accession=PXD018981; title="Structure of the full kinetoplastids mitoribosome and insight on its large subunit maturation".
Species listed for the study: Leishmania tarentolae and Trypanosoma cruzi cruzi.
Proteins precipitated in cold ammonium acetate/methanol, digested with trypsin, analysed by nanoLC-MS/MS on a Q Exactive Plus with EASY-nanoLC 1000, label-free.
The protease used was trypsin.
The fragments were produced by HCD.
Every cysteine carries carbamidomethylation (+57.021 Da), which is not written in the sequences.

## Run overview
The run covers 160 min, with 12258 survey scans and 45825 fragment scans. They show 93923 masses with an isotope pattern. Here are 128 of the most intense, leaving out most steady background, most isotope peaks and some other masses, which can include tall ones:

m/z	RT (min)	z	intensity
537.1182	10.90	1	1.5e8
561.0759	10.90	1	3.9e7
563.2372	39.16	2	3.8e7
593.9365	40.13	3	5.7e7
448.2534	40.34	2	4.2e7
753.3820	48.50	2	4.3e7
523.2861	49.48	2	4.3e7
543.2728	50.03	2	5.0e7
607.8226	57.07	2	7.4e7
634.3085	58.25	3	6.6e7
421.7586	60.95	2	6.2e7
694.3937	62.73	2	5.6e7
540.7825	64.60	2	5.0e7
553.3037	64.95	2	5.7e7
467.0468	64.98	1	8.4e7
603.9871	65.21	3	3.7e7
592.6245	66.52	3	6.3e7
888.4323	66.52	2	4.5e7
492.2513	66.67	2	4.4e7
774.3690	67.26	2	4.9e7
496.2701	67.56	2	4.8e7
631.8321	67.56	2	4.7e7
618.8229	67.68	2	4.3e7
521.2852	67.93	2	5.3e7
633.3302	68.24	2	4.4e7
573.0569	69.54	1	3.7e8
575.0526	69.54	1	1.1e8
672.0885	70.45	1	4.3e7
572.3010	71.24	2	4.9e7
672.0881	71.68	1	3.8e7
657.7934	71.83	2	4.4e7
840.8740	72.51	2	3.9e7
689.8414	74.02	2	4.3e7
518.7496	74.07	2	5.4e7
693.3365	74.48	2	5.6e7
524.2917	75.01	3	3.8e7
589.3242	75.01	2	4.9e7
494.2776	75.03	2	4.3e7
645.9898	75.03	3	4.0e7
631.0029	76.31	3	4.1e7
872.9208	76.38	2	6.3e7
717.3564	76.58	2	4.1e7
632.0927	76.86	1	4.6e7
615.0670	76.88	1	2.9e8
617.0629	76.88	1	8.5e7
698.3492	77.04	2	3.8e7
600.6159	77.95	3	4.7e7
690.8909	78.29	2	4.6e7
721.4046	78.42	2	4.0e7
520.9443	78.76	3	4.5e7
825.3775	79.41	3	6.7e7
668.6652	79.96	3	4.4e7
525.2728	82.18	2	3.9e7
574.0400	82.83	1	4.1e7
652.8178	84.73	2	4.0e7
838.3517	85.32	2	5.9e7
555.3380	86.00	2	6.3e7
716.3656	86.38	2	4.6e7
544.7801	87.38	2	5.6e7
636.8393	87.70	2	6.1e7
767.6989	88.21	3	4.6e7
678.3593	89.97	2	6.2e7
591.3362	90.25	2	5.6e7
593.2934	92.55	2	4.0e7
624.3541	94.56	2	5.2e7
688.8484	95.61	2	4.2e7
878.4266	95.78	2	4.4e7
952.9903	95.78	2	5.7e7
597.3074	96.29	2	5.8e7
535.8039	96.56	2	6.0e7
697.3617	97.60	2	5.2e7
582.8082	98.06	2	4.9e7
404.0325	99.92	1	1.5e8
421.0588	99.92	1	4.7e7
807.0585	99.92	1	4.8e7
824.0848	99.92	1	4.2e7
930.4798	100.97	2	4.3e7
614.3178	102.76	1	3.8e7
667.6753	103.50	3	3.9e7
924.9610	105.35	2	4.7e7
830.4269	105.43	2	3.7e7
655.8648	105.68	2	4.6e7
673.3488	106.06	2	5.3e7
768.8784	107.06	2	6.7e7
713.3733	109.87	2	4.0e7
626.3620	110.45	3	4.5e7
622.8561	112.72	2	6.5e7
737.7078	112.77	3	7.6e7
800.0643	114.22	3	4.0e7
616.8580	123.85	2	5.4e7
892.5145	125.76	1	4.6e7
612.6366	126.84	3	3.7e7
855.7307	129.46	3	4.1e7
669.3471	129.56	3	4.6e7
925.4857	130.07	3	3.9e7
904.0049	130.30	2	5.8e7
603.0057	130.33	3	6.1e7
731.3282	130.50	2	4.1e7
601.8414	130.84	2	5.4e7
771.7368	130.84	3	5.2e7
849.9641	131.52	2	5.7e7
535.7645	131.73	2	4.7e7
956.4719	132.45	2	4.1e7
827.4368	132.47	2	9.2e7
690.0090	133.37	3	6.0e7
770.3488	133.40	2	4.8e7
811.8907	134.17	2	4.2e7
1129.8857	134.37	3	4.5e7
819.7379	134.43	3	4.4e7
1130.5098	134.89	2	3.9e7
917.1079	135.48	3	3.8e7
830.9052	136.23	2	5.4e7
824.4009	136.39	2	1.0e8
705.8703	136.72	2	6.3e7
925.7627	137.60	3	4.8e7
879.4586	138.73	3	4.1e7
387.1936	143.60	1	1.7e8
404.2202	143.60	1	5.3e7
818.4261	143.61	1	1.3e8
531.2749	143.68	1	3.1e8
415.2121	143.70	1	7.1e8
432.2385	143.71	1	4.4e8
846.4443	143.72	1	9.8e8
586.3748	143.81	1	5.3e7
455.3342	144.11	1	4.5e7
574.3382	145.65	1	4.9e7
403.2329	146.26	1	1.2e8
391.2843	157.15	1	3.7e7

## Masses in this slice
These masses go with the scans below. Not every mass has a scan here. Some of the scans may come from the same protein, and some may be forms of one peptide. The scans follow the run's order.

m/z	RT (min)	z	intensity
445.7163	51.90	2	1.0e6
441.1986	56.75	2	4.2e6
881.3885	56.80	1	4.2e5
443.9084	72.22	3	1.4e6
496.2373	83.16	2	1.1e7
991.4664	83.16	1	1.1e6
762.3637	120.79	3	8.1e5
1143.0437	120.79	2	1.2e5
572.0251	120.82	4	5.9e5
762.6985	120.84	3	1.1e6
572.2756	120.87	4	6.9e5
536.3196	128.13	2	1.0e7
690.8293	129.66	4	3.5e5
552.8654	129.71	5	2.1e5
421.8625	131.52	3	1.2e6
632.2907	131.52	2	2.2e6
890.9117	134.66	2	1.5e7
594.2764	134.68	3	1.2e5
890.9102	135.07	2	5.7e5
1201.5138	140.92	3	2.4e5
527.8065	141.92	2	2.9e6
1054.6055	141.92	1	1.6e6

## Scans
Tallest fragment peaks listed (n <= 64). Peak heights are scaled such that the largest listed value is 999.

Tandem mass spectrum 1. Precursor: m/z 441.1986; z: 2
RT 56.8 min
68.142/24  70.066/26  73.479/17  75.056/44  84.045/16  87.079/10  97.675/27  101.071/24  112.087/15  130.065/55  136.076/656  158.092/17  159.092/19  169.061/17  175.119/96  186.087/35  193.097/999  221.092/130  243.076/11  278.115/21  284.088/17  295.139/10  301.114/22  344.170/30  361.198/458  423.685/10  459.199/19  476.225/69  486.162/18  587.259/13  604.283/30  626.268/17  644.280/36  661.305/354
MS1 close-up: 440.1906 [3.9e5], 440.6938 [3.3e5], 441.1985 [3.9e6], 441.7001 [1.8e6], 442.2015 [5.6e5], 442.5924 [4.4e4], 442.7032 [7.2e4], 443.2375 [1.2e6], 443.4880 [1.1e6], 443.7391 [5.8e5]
Assignment: GYGQDWR
Assignment confidence: 0.99
Identified fragments: imm(Q-NH3) at 84.045; imm(Q) at 101.071; imm(R-NH3) at 112.087; imm(Y) at 136.076; y1-NH3+ at 158.092; imm(W) at 159.092; y1+ at 175.119; int(GQ) at 186.087; a2+ at 193.097; b2+ at 221.092; b3+ at 278.115; int(GQD) at 301.114; y2-NH3+ at 344.170; y2+ at 361.198; y3-NH3+ at 459.199; y3+ at 476.225; y4-NH3+ at 587.259; y4+ at 604.283; y5-NH3+ at 644.280; y5+ at 661.305

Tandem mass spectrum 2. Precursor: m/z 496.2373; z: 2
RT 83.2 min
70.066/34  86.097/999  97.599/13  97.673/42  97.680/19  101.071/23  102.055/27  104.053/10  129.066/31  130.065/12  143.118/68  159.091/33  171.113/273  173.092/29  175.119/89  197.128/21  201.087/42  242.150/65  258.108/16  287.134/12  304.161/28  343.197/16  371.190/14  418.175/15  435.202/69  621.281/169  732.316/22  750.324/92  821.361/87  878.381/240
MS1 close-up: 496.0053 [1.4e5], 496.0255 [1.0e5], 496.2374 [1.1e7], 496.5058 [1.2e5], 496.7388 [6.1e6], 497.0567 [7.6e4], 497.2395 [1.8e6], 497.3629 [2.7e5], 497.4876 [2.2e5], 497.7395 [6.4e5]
Assignment: LGAEWMER
Assignment confidence: 0.99
Identified fragments: imm(L/I) at 86.097; int(GA-CO) at 101.071; imm(E) at 102.055; imm(M) at 104.053; int(GA) at 129.066; a2+ at 143.118; imm(W) at 159.091; b2+ at 171.113; int(AE-CO) at 173.092; y1+ at 175.119; int(AE) at 201.087; b3+ at 242.150; int(GAE) at 258.108; y2-NH3+ at 287.134; y2+ at 304.161; a4+ at 343.197; b4+ at 371.190; y3-NH3+ at 418.175; y3+ at 435.202; y4+ at 621.281; y5-H2O+ at 732.316; y5+ at 750.324; y6+ at 821.361; y7+ at 878.381

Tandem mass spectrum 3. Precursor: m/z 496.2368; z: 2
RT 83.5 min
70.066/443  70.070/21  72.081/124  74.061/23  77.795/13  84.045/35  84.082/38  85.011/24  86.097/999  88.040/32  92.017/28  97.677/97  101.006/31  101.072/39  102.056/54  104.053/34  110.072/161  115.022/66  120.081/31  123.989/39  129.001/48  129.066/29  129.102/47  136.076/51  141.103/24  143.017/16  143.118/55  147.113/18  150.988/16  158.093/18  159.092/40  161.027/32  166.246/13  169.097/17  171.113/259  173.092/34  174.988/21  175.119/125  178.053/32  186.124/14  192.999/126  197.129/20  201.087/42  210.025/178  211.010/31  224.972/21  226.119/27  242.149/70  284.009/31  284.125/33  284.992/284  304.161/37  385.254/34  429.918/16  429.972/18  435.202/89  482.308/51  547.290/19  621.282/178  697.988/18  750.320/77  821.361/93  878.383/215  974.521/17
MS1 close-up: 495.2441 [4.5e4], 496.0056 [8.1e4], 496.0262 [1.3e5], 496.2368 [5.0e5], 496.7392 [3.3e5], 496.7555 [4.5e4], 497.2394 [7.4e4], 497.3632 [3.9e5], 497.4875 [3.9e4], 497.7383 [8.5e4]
Same precursor as scan 2 and at about the same time. The peaks in common include scan 2's b3+, y1+, y2+, y3+, y4+, y5+, y6+ and y7+.
Assignment: LGAEWMER
Assignment confidence: 0.99
Identified fragments: imm(E-H2O) at 84.045; imm(L/I) at 86.097; int(GA-CO) at 101.072; imm(E) at 102.056; imm(M) at 104.053; int(GA) at 129.066; a2+ at 143.118; y1-NH3+ at 158.093; imm(W) at 159.092; b2+ at 171.113; int(AE-CO) at 173.092; y1+ at 175.119; int(AE) at 201.087; b3+ at 242.149; y2+ at 304.161; y3+ at 435.202; y4+ at 621.282; y5+ at 750.320; y6+ at 821.361; y7+ at 878.383

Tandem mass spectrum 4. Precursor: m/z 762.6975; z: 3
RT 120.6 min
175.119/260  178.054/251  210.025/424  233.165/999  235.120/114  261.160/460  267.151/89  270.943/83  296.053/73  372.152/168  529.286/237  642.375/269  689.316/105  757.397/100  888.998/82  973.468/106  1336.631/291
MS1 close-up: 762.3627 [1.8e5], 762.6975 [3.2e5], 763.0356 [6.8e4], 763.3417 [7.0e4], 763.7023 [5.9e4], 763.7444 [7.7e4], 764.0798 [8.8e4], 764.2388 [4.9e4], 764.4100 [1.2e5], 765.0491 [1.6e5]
Assignment: LFFSYGPHPEHTDDIPAWR at M+1
Assignment confidence: 0.90
Identified fragments: y1+ at 175.119; a2+ at 233.165; int(PH) at 235.120; b2+ at 261.160; y4+ at 529.286; y5+ at 642.375; y6+ at 757.397; y8+ at 973.468; y11+ at 1336.631

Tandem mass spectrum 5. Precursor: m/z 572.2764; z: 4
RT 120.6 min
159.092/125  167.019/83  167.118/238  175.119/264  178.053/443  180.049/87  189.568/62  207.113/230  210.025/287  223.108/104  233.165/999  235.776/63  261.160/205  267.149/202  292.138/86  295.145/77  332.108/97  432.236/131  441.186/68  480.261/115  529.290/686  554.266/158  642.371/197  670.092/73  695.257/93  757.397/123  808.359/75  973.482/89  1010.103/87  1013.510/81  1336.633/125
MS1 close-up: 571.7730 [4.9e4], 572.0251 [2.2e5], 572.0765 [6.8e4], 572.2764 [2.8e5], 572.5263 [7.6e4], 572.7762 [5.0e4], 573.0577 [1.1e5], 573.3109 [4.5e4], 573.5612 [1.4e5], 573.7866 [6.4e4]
Assignment: LFFSYGPHPEHTDDIPAWR at M+1
Assignment confidence: 0.90
Identified fragments: imm(W) at 159.092; y1+ at 175.119; a2+ at 233.165; b2+ at 261.160; int(FF-CO) at 267.149; int(GPH) at 292.138; int(FF) at 295.145; int(TDD) at 332.108; y3+ at 432.236; y4+ at 529.290; y5+ at 642.371; y6+ at 757.397; y8+ at 973.482; y11+ at 1336.633

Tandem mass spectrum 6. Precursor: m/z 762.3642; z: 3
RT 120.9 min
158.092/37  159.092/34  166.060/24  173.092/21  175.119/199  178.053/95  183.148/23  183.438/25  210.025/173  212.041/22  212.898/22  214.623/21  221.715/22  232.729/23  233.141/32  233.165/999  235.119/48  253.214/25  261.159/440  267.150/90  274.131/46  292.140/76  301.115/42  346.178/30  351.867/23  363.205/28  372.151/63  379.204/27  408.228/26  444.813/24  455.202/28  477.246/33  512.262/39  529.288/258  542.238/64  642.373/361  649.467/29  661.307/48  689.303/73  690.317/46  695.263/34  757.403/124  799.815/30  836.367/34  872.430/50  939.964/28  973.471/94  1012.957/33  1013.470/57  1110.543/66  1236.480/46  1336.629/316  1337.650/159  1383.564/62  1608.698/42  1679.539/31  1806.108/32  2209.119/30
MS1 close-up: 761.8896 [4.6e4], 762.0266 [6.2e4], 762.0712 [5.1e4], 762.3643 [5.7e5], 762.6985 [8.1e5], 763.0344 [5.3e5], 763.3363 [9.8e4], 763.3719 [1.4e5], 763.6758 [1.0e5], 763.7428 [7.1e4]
Assignment: LFFSYGPHPEHTDDIPAWR
Assignment confidence: 0.99
Identified fragments: y1-NH3+ at 158.092; imm(W) at 159.092; y1+ at 175.119; a2+ at 233.165; int(PH) at 235.119; b2+ at 261.159; int(GPH) at 292.140; y6++ at 379.204; b3+ at 408.228; int(YGPH) at 455.202; b4-H2O+ at 477.246; y4-NH3+ at 512.262; y4+ at 529.288; y5+ at 642.373; int(PEHTDD) at 695.263; y6+ at 757.403; y7+ at 872.430; y8+ at 973.471; y17++ at 1012.957; y9+ at 1110.543; y11+ at 1336.629

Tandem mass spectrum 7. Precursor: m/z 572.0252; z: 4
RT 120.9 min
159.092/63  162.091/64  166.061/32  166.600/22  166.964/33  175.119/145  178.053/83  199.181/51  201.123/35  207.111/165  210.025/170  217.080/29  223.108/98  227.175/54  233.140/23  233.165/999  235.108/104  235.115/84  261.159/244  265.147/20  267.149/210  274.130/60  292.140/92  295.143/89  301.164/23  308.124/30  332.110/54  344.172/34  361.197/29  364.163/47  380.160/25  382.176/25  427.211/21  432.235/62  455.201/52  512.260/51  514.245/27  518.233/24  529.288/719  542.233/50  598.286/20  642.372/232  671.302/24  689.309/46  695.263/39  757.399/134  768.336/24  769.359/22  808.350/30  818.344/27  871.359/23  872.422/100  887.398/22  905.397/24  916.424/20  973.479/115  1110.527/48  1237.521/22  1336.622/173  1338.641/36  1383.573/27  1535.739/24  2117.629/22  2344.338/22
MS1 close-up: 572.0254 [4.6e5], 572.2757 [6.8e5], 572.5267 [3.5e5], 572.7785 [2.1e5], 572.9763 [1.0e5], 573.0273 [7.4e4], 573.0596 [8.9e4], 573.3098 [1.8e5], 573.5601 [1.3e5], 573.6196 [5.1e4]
The same neutral mass as scan 6, at another charge and at about the same time. The peaks in common include scan 6's y1+, y4+, y5+, y6+, y7+, y8+, y9+ and y11+.
Assignment: LFFSYGPHPEHTDDIPAWR
Assignment confidence: 0.99
Identified fragments: imm(W) at 159.092; y1+ at 175.119; int(FS-CO) at 207.111; int(TD) at 217.080; a2+ at 233.165; int(FS) at 235.108; b2+ at 261.159; y4++ at 265.147; int(FF-CO) at 267.149; int(GPH) at 292.140; int(FF) at 295.143; int(SYG) at 308.124; int(TDD) at 332.110; y2-NH3+ at 344.172; y2+ at 361.197; int(HPE) at 364.163; int(FFS) at 382.176; y3+ at 432.235; int(YGPH) at 455.201; y4-NH3+ at 512.260; y4+ at 529.288; y5+ at 642.372; int(PEHTDD) at 695.263; y6+ at 757.399; y7+ at 872.422; y15-NH3++ at 887.398; y8+ at 973.479; y9+ at 1110.527; y11+ at 1336.622

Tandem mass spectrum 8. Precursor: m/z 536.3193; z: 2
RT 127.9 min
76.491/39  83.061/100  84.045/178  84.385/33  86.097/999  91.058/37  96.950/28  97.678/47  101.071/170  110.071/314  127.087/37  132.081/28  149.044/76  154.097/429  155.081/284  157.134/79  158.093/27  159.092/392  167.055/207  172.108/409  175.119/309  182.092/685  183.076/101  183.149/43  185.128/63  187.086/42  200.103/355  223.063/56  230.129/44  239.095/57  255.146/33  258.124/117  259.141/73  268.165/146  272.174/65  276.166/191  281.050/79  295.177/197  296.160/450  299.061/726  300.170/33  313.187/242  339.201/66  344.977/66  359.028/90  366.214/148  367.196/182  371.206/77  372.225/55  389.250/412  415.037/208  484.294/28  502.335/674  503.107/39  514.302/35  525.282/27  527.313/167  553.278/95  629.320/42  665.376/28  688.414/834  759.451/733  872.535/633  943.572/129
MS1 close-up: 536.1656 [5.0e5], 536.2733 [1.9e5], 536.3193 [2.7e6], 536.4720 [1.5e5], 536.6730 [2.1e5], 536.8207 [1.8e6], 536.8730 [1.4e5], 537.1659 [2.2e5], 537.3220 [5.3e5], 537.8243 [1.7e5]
Assignment: QALAWLLTR
Assignment confidence: 0.99
Identified fragments: imm(Q-NH3) at 84.045; imm(L/I) at 86.097; a1+ at 101.071; int(AL-CO) at 157.134; y1-NH3+ at 158.093; imm(W) at 159.092; a2+ at 172.108; y1+ at 175.119; b2-H2O+ at 182.092; b2-NH3+ at 183.076; int(AL) at 185.128; b2+ at 200.103; int(AW-CO) at 230.129; int(AW) at 258.124; y2-NH3+ at 259.141; int(WL-CO) at 272.174; y2+ at 276.166; b3-H2O+ at 295.177; b3-NH3+ at 296.160; int(WL) at 300.170; b3+ at 313.187; b4-H2O+ at 366.214; b4-NH3+ at 367.196; int(LAW) at 371.206; y3-NH3+ at 372.225; y3+ at 389.250; int(LAWL) at 484.294; y4+ at 502.335; int(WLLT) at 514.302; prec-H2O++ at 527.313; b5-NH3+ at 553.278; b6-H2O+ at 665.376; y5+ at 688.414; y6+ at 759.451; y7+ at 872.535; y8+ at 943.572

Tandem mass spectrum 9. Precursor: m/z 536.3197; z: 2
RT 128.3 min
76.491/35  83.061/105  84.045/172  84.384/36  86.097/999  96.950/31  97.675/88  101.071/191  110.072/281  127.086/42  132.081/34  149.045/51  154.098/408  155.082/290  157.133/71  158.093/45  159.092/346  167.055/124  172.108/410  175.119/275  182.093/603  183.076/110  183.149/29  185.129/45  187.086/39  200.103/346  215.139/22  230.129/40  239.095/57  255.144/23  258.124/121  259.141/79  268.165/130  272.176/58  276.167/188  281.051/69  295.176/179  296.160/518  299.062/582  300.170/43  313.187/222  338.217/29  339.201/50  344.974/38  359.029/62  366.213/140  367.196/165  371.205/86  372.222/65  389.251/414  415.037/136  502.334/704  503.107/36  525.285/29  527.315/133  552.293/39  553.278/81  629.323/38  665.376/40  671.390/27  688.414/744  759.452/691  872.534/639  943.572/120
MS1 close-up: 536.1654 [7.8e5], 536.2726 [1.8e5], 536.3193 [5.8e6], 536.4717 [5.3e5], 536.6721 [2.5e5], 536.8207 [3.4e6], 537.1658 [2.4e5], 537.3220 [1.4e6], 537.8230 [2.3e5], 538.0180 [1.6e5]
The same precursor as scan 8 and at about the same time. The peaks in common include scan 8's y1+, y2+, y3+, y4+, y5+, y6+, y7+ and y8+.
Assignment: QALAWLLTR
Assignment confidence: 0.99
Identified fragments: imm(Q-NH3) at 84.045; imm(L/I) at 86.097; a1+ at 101.071; int(AL-CO) at 157.133; y1-NH3+ at 158.093; imm(W) at 159.092; a2+ at 172.108; y1+ at 175.119; b2-H2O+ at 182.093; b2-NH3+ at 183.076; int(AL) at 185.129; b2+ at 200.103; int(LT) at 215.139; int(AW-CO) at 230.129; int(AW) at 258.124; y2-NH3+ at 259.141; int(WL-CO) at 272.176; y2+ at 276.167; b3-H2O+ at 295.176; b3-NH3+ at 296.160; int(WL) at 300.170; b3+ at 313.187; b4-H2O+ at 366.213; b4-NH3+ at 367.196; int(LAW) at 371.205; y3-NH3+ at 372.222; y3+ at 389.251; y4+ at 502.334; prec-H2O++ at 527.315; b5-H2O+ at 552.293; b5-NH3+ at 553.278; b6-H2O+ at 665.376; y5-NH3+ at 671.390; y5+ at 688.414; y6+ at 759.452; y7+ at 872.534; y8+ at 943.572

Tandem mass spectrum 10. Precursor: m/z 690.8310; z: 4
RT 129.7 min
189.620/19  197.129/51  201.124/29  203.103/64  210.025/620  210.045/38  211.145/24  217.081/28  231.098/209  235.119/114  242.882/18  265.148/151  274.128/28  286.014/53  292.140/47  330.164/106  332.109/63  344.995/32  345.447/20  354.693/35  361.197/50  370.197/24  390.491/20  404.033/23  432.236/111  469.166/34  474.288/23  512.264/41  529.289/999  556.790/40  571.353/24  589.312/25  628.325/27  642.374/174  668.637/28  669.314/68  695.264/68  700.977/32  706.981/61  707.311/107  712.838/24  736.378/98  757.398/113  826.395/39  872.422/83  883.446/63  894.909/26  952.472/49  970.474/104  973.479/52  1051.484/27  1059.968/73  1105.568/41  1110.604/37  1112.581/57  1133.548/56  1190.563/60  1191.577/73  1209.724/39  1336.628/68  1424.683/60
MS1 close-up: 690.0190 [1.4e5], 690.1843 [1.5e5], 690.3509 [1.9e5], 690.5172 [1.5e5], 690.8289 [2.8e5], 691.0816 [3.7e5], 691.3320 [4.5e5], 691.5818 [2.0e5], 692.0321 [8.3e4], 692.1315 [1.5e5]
Against scan 7, this peptide measures about 475.22 Da heavier. Recurring here: that scan's y3+, y4+, y4++, y5+, y6+, y7+, y8+ and y11+. Moved by the same mass: scan 7's b2+ to 736.378 (b6+ here).
Assignment: FGDRLFFSYGPHPEHTDDIPAWR
Assignment confidence: 0.99
Identified fragments: int(IP) at 211.145; int(TD) at 217.081; int(PH) at 235.119; y4++ at 265.148; int(GPH) at 292.140; int(TDD) at 332.109; y2+ at 361.197; y6-H2O++ at 370.197; y3+ at 432.236; int(HTDD) at 469.166; y4-NH3+ at 512.264; y4+ at 529.289; b5+ at 589.312; y5+ at 642.374; b17+++ at 668.637; int(PEHTDD) at 695.264; b18+++ at 706.981; b18+++ 13C at 707.311; b12++ at 712.838; b6+ at 736.378; y6+ at 757.398; y7+ at 872.422; b7+ at 883.446; b8-H2O+ at 952.472; b8+ at 970.474; y8+ at 973.479; b18++ at 1059.968; b9+ at 1133.548; b10+ at 1190.563; b10+ 13C at 1191.577; y11+ at 1336.628; b12+ at 1424.683

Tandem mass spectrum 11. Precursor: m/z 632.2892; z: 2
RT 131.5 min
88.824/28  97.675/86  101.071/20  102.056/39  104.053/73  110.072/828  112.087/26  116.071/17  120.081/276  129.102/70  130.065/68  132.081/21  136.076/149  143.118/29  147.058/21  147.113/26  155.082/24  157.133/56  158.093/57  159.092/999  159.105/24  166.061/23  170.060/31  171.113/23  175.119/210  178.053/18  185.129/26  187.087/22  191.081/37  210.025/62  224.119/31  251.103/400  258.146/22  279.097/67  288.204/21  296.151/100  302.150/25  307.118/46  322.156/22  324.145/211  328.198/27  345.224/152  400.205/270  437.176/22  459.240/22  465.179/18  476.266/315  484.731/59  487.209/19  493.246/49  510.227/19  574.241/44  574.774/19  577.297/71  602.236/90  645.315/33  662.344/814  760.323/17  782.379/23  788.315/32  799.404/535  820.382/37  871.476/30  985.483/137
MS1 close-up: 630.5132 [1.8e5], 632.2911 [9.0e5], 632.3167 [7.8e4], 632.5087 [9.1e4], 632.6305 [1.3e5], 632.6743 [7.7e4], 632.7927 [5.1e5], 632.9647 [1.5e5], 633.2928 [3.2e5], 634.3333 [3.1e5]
Assignment: DYWHWMGLR
Assignment confidence: 0.99
Identified fragments: imm(M) at 104.053; imm(H) at 110.072; imm(R-NH3) at 112.087; imm(Y) at 136.076; int(GL-CO) at 143.118; y1-NH3+ at 158.093; imm(W) at 159.092; int(GL) at 171.113; y1+ at 175.119; a2+ at 251.103; b2+ at 279.097; y2+ at 288.204; int(WH-CO) at 296.151; int(WH) at 324.145; y3-NH3+ at 328.198; y3+ at 345.224; y6++ at 400.205; y4-NH3+ at 459.240; b3+ at 465.179; y4+ at 476.266; y7-NH3++ at 484.731; int(YWH) at 487.209; y7++ at 493.246; int(WHW) at 510.227; a4+ at 574.241; y8++ at 574.774; b4+ at 602.236; y5-NH3+ at 645.315; y5+ at 662.344; a5+ at 760.323; y6-NH3+ at 782.379; b5+ at 788.315; y6+ at 799.404; y7+ at 985.483

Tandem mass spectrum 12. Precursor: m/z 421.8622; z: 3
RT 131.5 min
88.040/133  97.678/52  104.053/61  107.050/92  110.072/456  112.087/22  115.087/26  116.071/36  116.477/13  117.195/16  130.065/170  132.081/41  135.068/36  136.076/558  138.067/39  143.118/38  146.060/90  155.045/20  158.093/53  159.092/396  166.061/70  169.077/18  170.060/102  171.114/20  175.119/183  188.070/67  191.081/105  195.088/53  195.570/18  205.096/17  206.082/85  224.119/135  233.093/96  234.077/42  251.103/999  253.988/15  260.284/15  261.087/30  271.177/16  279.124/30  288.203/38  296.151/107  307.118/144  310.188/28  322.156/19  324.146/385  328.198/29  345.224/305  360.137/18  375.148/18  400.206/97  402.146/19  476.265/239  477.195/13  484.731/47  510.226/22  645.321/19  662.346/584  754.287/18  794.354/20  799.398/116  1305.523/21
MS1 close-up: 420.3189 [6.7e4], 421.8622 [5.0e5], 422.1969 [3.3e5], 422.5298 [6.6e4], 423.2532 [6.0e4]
Same neutral mass as scan 11, at another charge and at about the same time. Shared peaks include that scan's y1+, y2+, y3+, y4+, y5+, y6+ and y6++.
Assignment: DYWHWMGLR
Assignment confidence: 0.99
Identified fragments: a1+ at 88.040; imm(M) at 104.053; imm(H) at 110.072; imm(R-NH3) at 112.087; imm(Y) at 136.076; int(GL-CO) at 143.118; y1-NH3+ at 158.093; imm(W) at 159.092; int(GL) at 171.114; y1+ at 175.119; a2+ at 251.103; b2-H2O+ at 261.087; y2-NH3+ at 271.177; y2+ at 288.203; int(WH-CO) at 296.151; int(WH) at 324.146; y3-NH3+ at 328.198; y3+ at 345.224; int(WMG) at 375.148; y6++ at 400.206; y4+ at 476.265; y7-NH3++ at 484.731; int(WHW) at 510.226; y5-NH3+ at 645.321; y5+ at 662.346; y6+ at 799.398

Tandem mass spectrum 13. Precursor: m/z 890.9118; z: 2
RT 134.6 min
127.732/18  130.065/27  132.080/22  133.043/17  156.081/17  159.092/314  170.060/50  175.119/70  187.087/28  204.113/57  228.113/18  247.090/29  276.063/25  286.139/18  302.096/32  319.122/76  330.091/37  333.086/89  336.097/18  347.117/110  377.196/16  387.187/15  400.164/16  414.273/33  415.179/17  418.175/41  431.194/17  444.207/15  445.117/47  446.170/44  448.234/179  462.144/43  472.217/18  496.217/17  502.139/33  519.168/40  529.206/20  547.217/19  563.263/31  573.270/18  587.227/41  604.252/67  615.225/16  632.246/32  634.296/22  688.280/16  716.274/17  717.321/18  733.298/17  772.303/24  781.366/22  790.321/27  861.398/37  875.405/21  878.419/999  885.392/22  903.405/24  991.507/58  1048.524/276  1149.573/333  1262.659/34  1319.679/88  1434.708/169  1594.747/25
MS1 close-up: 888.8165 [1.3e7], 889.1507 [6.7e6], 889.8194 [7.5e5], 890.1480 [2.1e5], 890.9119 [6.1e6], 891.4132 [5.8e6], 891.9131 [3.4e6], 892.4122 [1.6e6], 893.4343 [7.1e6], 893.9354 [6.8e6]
Assignment: WCDGLTGIPFADAAMR
Assignment confidence: 0.99
Identified fragments: imm(C(cam)) at 133.043; imm(W) at 159.092; y1+ at 175.119; int(CD) at 276.063; int(DGL) at 286.139; a2+ at 319.122; int(CDG) at 333.086; b2+ at 347.117; y3+ at 377.196; int(DGLT) at 387.187; int(PFAD) at 431.194; int(CDGL) at 446.170; y4+ at 448.234; b3+ at 462.144; b4+ at 519.168; y5+ at 563.263; int(PFADAA) at 573.270; a5+ at 604.252; b5+ at 632.246; y6+ at 634.296; b6+ at 733.298; b7-H2O+ at 772.303; y7+ at 781.366; b7+ at 790.321; y8-NH3+ at 861.398; a8+ at 875.405; y8+ at 878.419; b8-H2O+ at 885.392; b8+ at 903.405; y9+ at 991.507; y10+ at 1048.524; y11+ at 1149.573; y12+ at 1262.659; y13+ at 1319.679; y14+ at 1434.708; y15+ at 1594.747

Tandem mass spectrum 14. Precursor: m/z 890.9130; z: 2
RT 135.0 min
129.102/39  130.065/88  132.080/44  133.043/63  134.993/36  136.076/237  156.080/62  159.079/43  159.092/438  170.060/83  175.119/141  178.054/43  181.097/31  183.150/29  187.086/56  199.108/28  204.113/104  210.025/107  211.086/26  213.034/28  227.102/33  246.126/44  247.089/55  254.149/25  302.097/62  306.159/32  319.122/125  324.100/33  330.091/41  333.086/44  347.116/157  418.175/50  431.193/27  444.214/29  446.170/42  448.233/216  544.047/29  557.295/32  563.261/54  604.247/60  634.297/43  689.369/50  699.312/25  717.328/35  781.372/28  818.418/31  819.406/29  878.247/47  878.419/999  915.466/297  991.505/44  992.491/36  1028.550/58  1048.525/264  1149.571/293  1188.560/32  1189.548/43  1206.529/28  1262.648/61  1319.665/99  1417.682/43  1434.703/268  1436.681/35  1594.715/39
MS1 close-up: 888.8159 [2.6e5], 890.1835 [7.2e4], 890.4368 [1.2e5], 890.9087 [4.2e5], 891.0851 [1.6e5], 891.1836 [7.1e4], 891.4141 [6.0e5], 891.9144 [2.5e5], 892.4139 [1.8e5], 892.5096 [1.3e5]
The same precursor as scan 13 and at about the same time. The peaks in common include that scan's y7+, y8+, y9+, y10+, y11+, y12+, y13+ and y14+.
Assignment: WCDGLTGIPFADAAMR
Assignment confidence: 0.99
Identified fragments: imm(C(cam)) at 133.043; imm(W) at 159.092; y1+ at 175.119; y2+ at 306.159; a2+ at 319.122; int(CDG) at 333.086; b2+ at 347.116; int(PFAD) at 431.193; int(CDGL) at 446.170; y4+ at 448.233; y5+ at 563.261; y6+ at 634.297; y7+ at 781.372; y8+ at 878.419; y9+ at 991.505; y10+ at 1048.525; y11+ at 1149.571; y12+ at 1262.648; y13+ at 1319.665; y14-NH3+ at 1417.682; y14+ at 1434.703

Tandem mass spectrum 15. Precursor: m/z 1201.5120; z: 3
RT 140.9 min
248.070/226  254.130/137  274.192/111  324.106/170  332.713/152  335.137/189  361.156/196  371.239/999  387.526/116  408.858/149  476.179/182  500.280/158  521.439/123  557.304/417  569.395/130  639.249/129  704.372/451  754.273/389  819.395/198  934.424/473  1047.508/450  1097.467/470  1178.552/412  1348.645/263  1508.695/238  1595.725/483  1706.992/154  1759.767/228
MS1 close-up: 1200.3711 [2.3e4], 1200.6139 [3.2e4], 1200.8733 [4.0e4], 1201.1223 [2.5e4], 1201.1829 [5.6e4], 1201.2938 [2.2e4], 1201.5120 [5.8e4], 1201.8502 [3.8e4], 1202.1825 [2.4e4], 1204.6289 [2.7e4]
Assignment: CSLDYDP(ox)FVCYGNYAYSCGLMLDDFGEPVR at M+3
Assignment confidence: 0.90
Identified fragments: b2+ at 248.070; y2+ at 274.192; int(YGN) at 335.137; b3+ at 361.156; y3+ at 371.239; b4+ at 476.179; y4+ at 500.280; y5+ at 557.304; b5+ at 639.249; y6+ at 704.372; b6+ at 754.273; y7+ at 819.395; y8+ at 934.424; y9+ at 1047.508; y10+ at 1178.552; y12+ at 1348.645; y13+ at 1508.695; y14+ at 1595.725

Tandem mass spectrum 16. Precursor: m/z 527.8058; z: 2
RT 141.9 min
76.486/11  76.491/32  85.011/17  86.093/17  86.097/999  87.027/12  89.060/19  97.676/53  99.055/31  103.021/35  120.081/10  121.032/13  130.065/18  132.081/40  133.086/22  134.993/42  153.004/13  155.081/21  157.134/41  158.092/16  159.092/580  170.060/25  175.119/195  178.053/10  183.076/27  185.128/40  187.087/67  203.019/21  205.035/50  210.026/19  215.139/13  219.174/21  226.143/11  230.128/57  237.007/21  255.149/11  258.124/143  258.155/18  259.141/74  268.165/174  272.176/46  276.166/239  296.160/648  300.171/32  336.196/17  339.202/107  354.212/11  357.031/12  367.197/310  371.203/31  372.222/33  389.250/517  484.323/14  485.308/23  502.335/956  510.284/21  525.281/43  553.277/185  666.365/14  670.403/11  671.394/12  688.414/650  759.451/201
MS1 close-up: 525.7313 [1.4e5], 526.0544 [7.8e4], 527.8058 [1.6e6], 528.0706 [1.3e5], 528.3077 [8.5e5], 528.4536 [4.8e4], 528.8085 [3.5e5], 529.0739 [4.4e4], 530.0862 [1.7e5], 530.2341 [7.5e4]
Against scan 8, the neutral mass is about 17.03 Da lighter. Shared peaks include scan 8's y1+, y2+, y3+, y4+, y5+ and y6+. Shifted by that mass: that scan's b2+ to 183.076, b3+ to 296.160.
Assignment: (pyro)-QALAWLLTR
Assignment confidence: 0.99
Identified fragments: imm(L/I) at 86.097; a2+ at 155.081; int(AL-CO) at 157.134; y1-NH3+ at 158.092; imm(W) at 159.092; y1+ at 175.119; b2+ at 183.076; int(AL) at 185.128; int(LT) at 215.139; int(AW-CO) at 230.128; int(AW) at 258.124; y2-H2O+ at 258.155; y2-NH3+ at 259.141; a3+ at 268.165; int(WL-CO) at 272.176; y2+ at 276.166; b3+ at 296.160; int(WL) at 300.171; y5-NH3++ at 336.196; a4+ at 339.202; b4+ at 367.197; y3-NH3+ at 372.222; y3+ at 389.250; y4-H2O+ at 484.323; y4-NH3+ at 485.308; y4+ at 502.335; a5+ at 525.281; b5+ at 553.277; b6+ at 666.365; y5-H2O+ at 670.403; y5-NH3+ at 671.394; y5+ at 688.414; y6+ at 759.451

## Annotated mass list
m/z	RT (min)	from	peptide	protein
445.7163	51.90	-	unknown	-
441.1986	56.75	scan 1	GYGQDWR	DNA photolyase, putative (A0A640K9A1)
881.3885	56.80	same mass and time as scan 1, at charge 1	GYGQDWR	DNA photolyase, putative (A0A640K9A1)
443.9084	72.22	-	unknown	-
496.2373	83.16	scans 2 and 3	LGAEWMER	DNA photolyase, putative (A0A640K9A1)
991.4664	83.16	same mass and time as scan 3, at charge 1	LGAEWMER	DNA photolyase, putative (A0A640K9A1)
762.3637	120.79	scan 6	LFFSYGPHPEHTDDIPAWR	DNA photolyase, putative (A0A640K9A1)
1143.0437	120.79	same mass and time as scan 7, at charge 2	LFFSYGPHPEHTDDIPAWR	DNA photolyase, putative (A0A640K9A1)
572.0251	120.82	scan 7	LFFSYGPHPEHTDDIPAWR	DNA photolyase, putative (A0A640K9A1)
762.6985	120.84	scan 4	LFFSYGPHPEHTDDIPAWR at M+1	DNA photolyase, putative (A0A640K9A1)
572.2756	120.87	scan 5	LFFSYGPHPEHTDDIPAWR at M+1	DNA photolyase, putative (A0A640K9A1)
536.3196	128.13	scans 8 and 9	QALAWLLTR	DNA photolyase, putative (A0A640K9A1)
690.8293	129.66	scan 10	FGDRLFFSYGPHPEHTDDIPAWR	DNA photolyase, putative (A0A640K9A1)
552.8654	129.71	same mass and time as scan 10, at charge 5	FGDRLFFSYGPHPEHTDDIPAWR	DNA photolyase, putative (A0A640K9A1)
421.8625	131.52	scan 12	DYWHWMGLR	DNA photolyase, putative (A0A640K9A1)
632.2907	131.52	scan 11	DYWHWMGLR	DNA photolyase, putative (A0A640K9A1)
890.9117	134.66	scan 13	WCDGLTGIPFADAAMR	DNA photolyase, putative (A0A640K9A1)
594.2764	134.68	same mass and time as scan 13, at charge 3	WCDGLTGIPFADAAMR	DNA photolyase, putative (A0A640K9A1)
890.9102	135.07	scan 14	WCDGLTGIPFADAAMR	DNA photolyase, putative (A0A640K9A1)
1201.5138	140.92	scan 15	CSLDYDP(ox)FVCYGNYAYSCGLMLDDFGEPVR at M+3	DNA photolyase, putative (A0A640K9A1)
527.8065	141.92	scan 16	(pyro)-QALAWLLTR	DNA photolyase, putative (A0A640K9A1)
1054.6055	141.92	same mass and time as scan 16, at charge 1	(pyro)-QALAWLLTR	DNA photolyase, putative (A0A640K9A1)

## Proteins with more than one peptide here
- Scans 1, 2, 3, 4, 5, 6, 7, 8, 9, 10, 11, 12, 13, 14, 15 and 16: 8 peptides of DNA photolyase, putative (LtaPh_0903600, A0A640K9A1). These scans cover residues 789-820, 829-844 and 858-911 of its 1078 residues.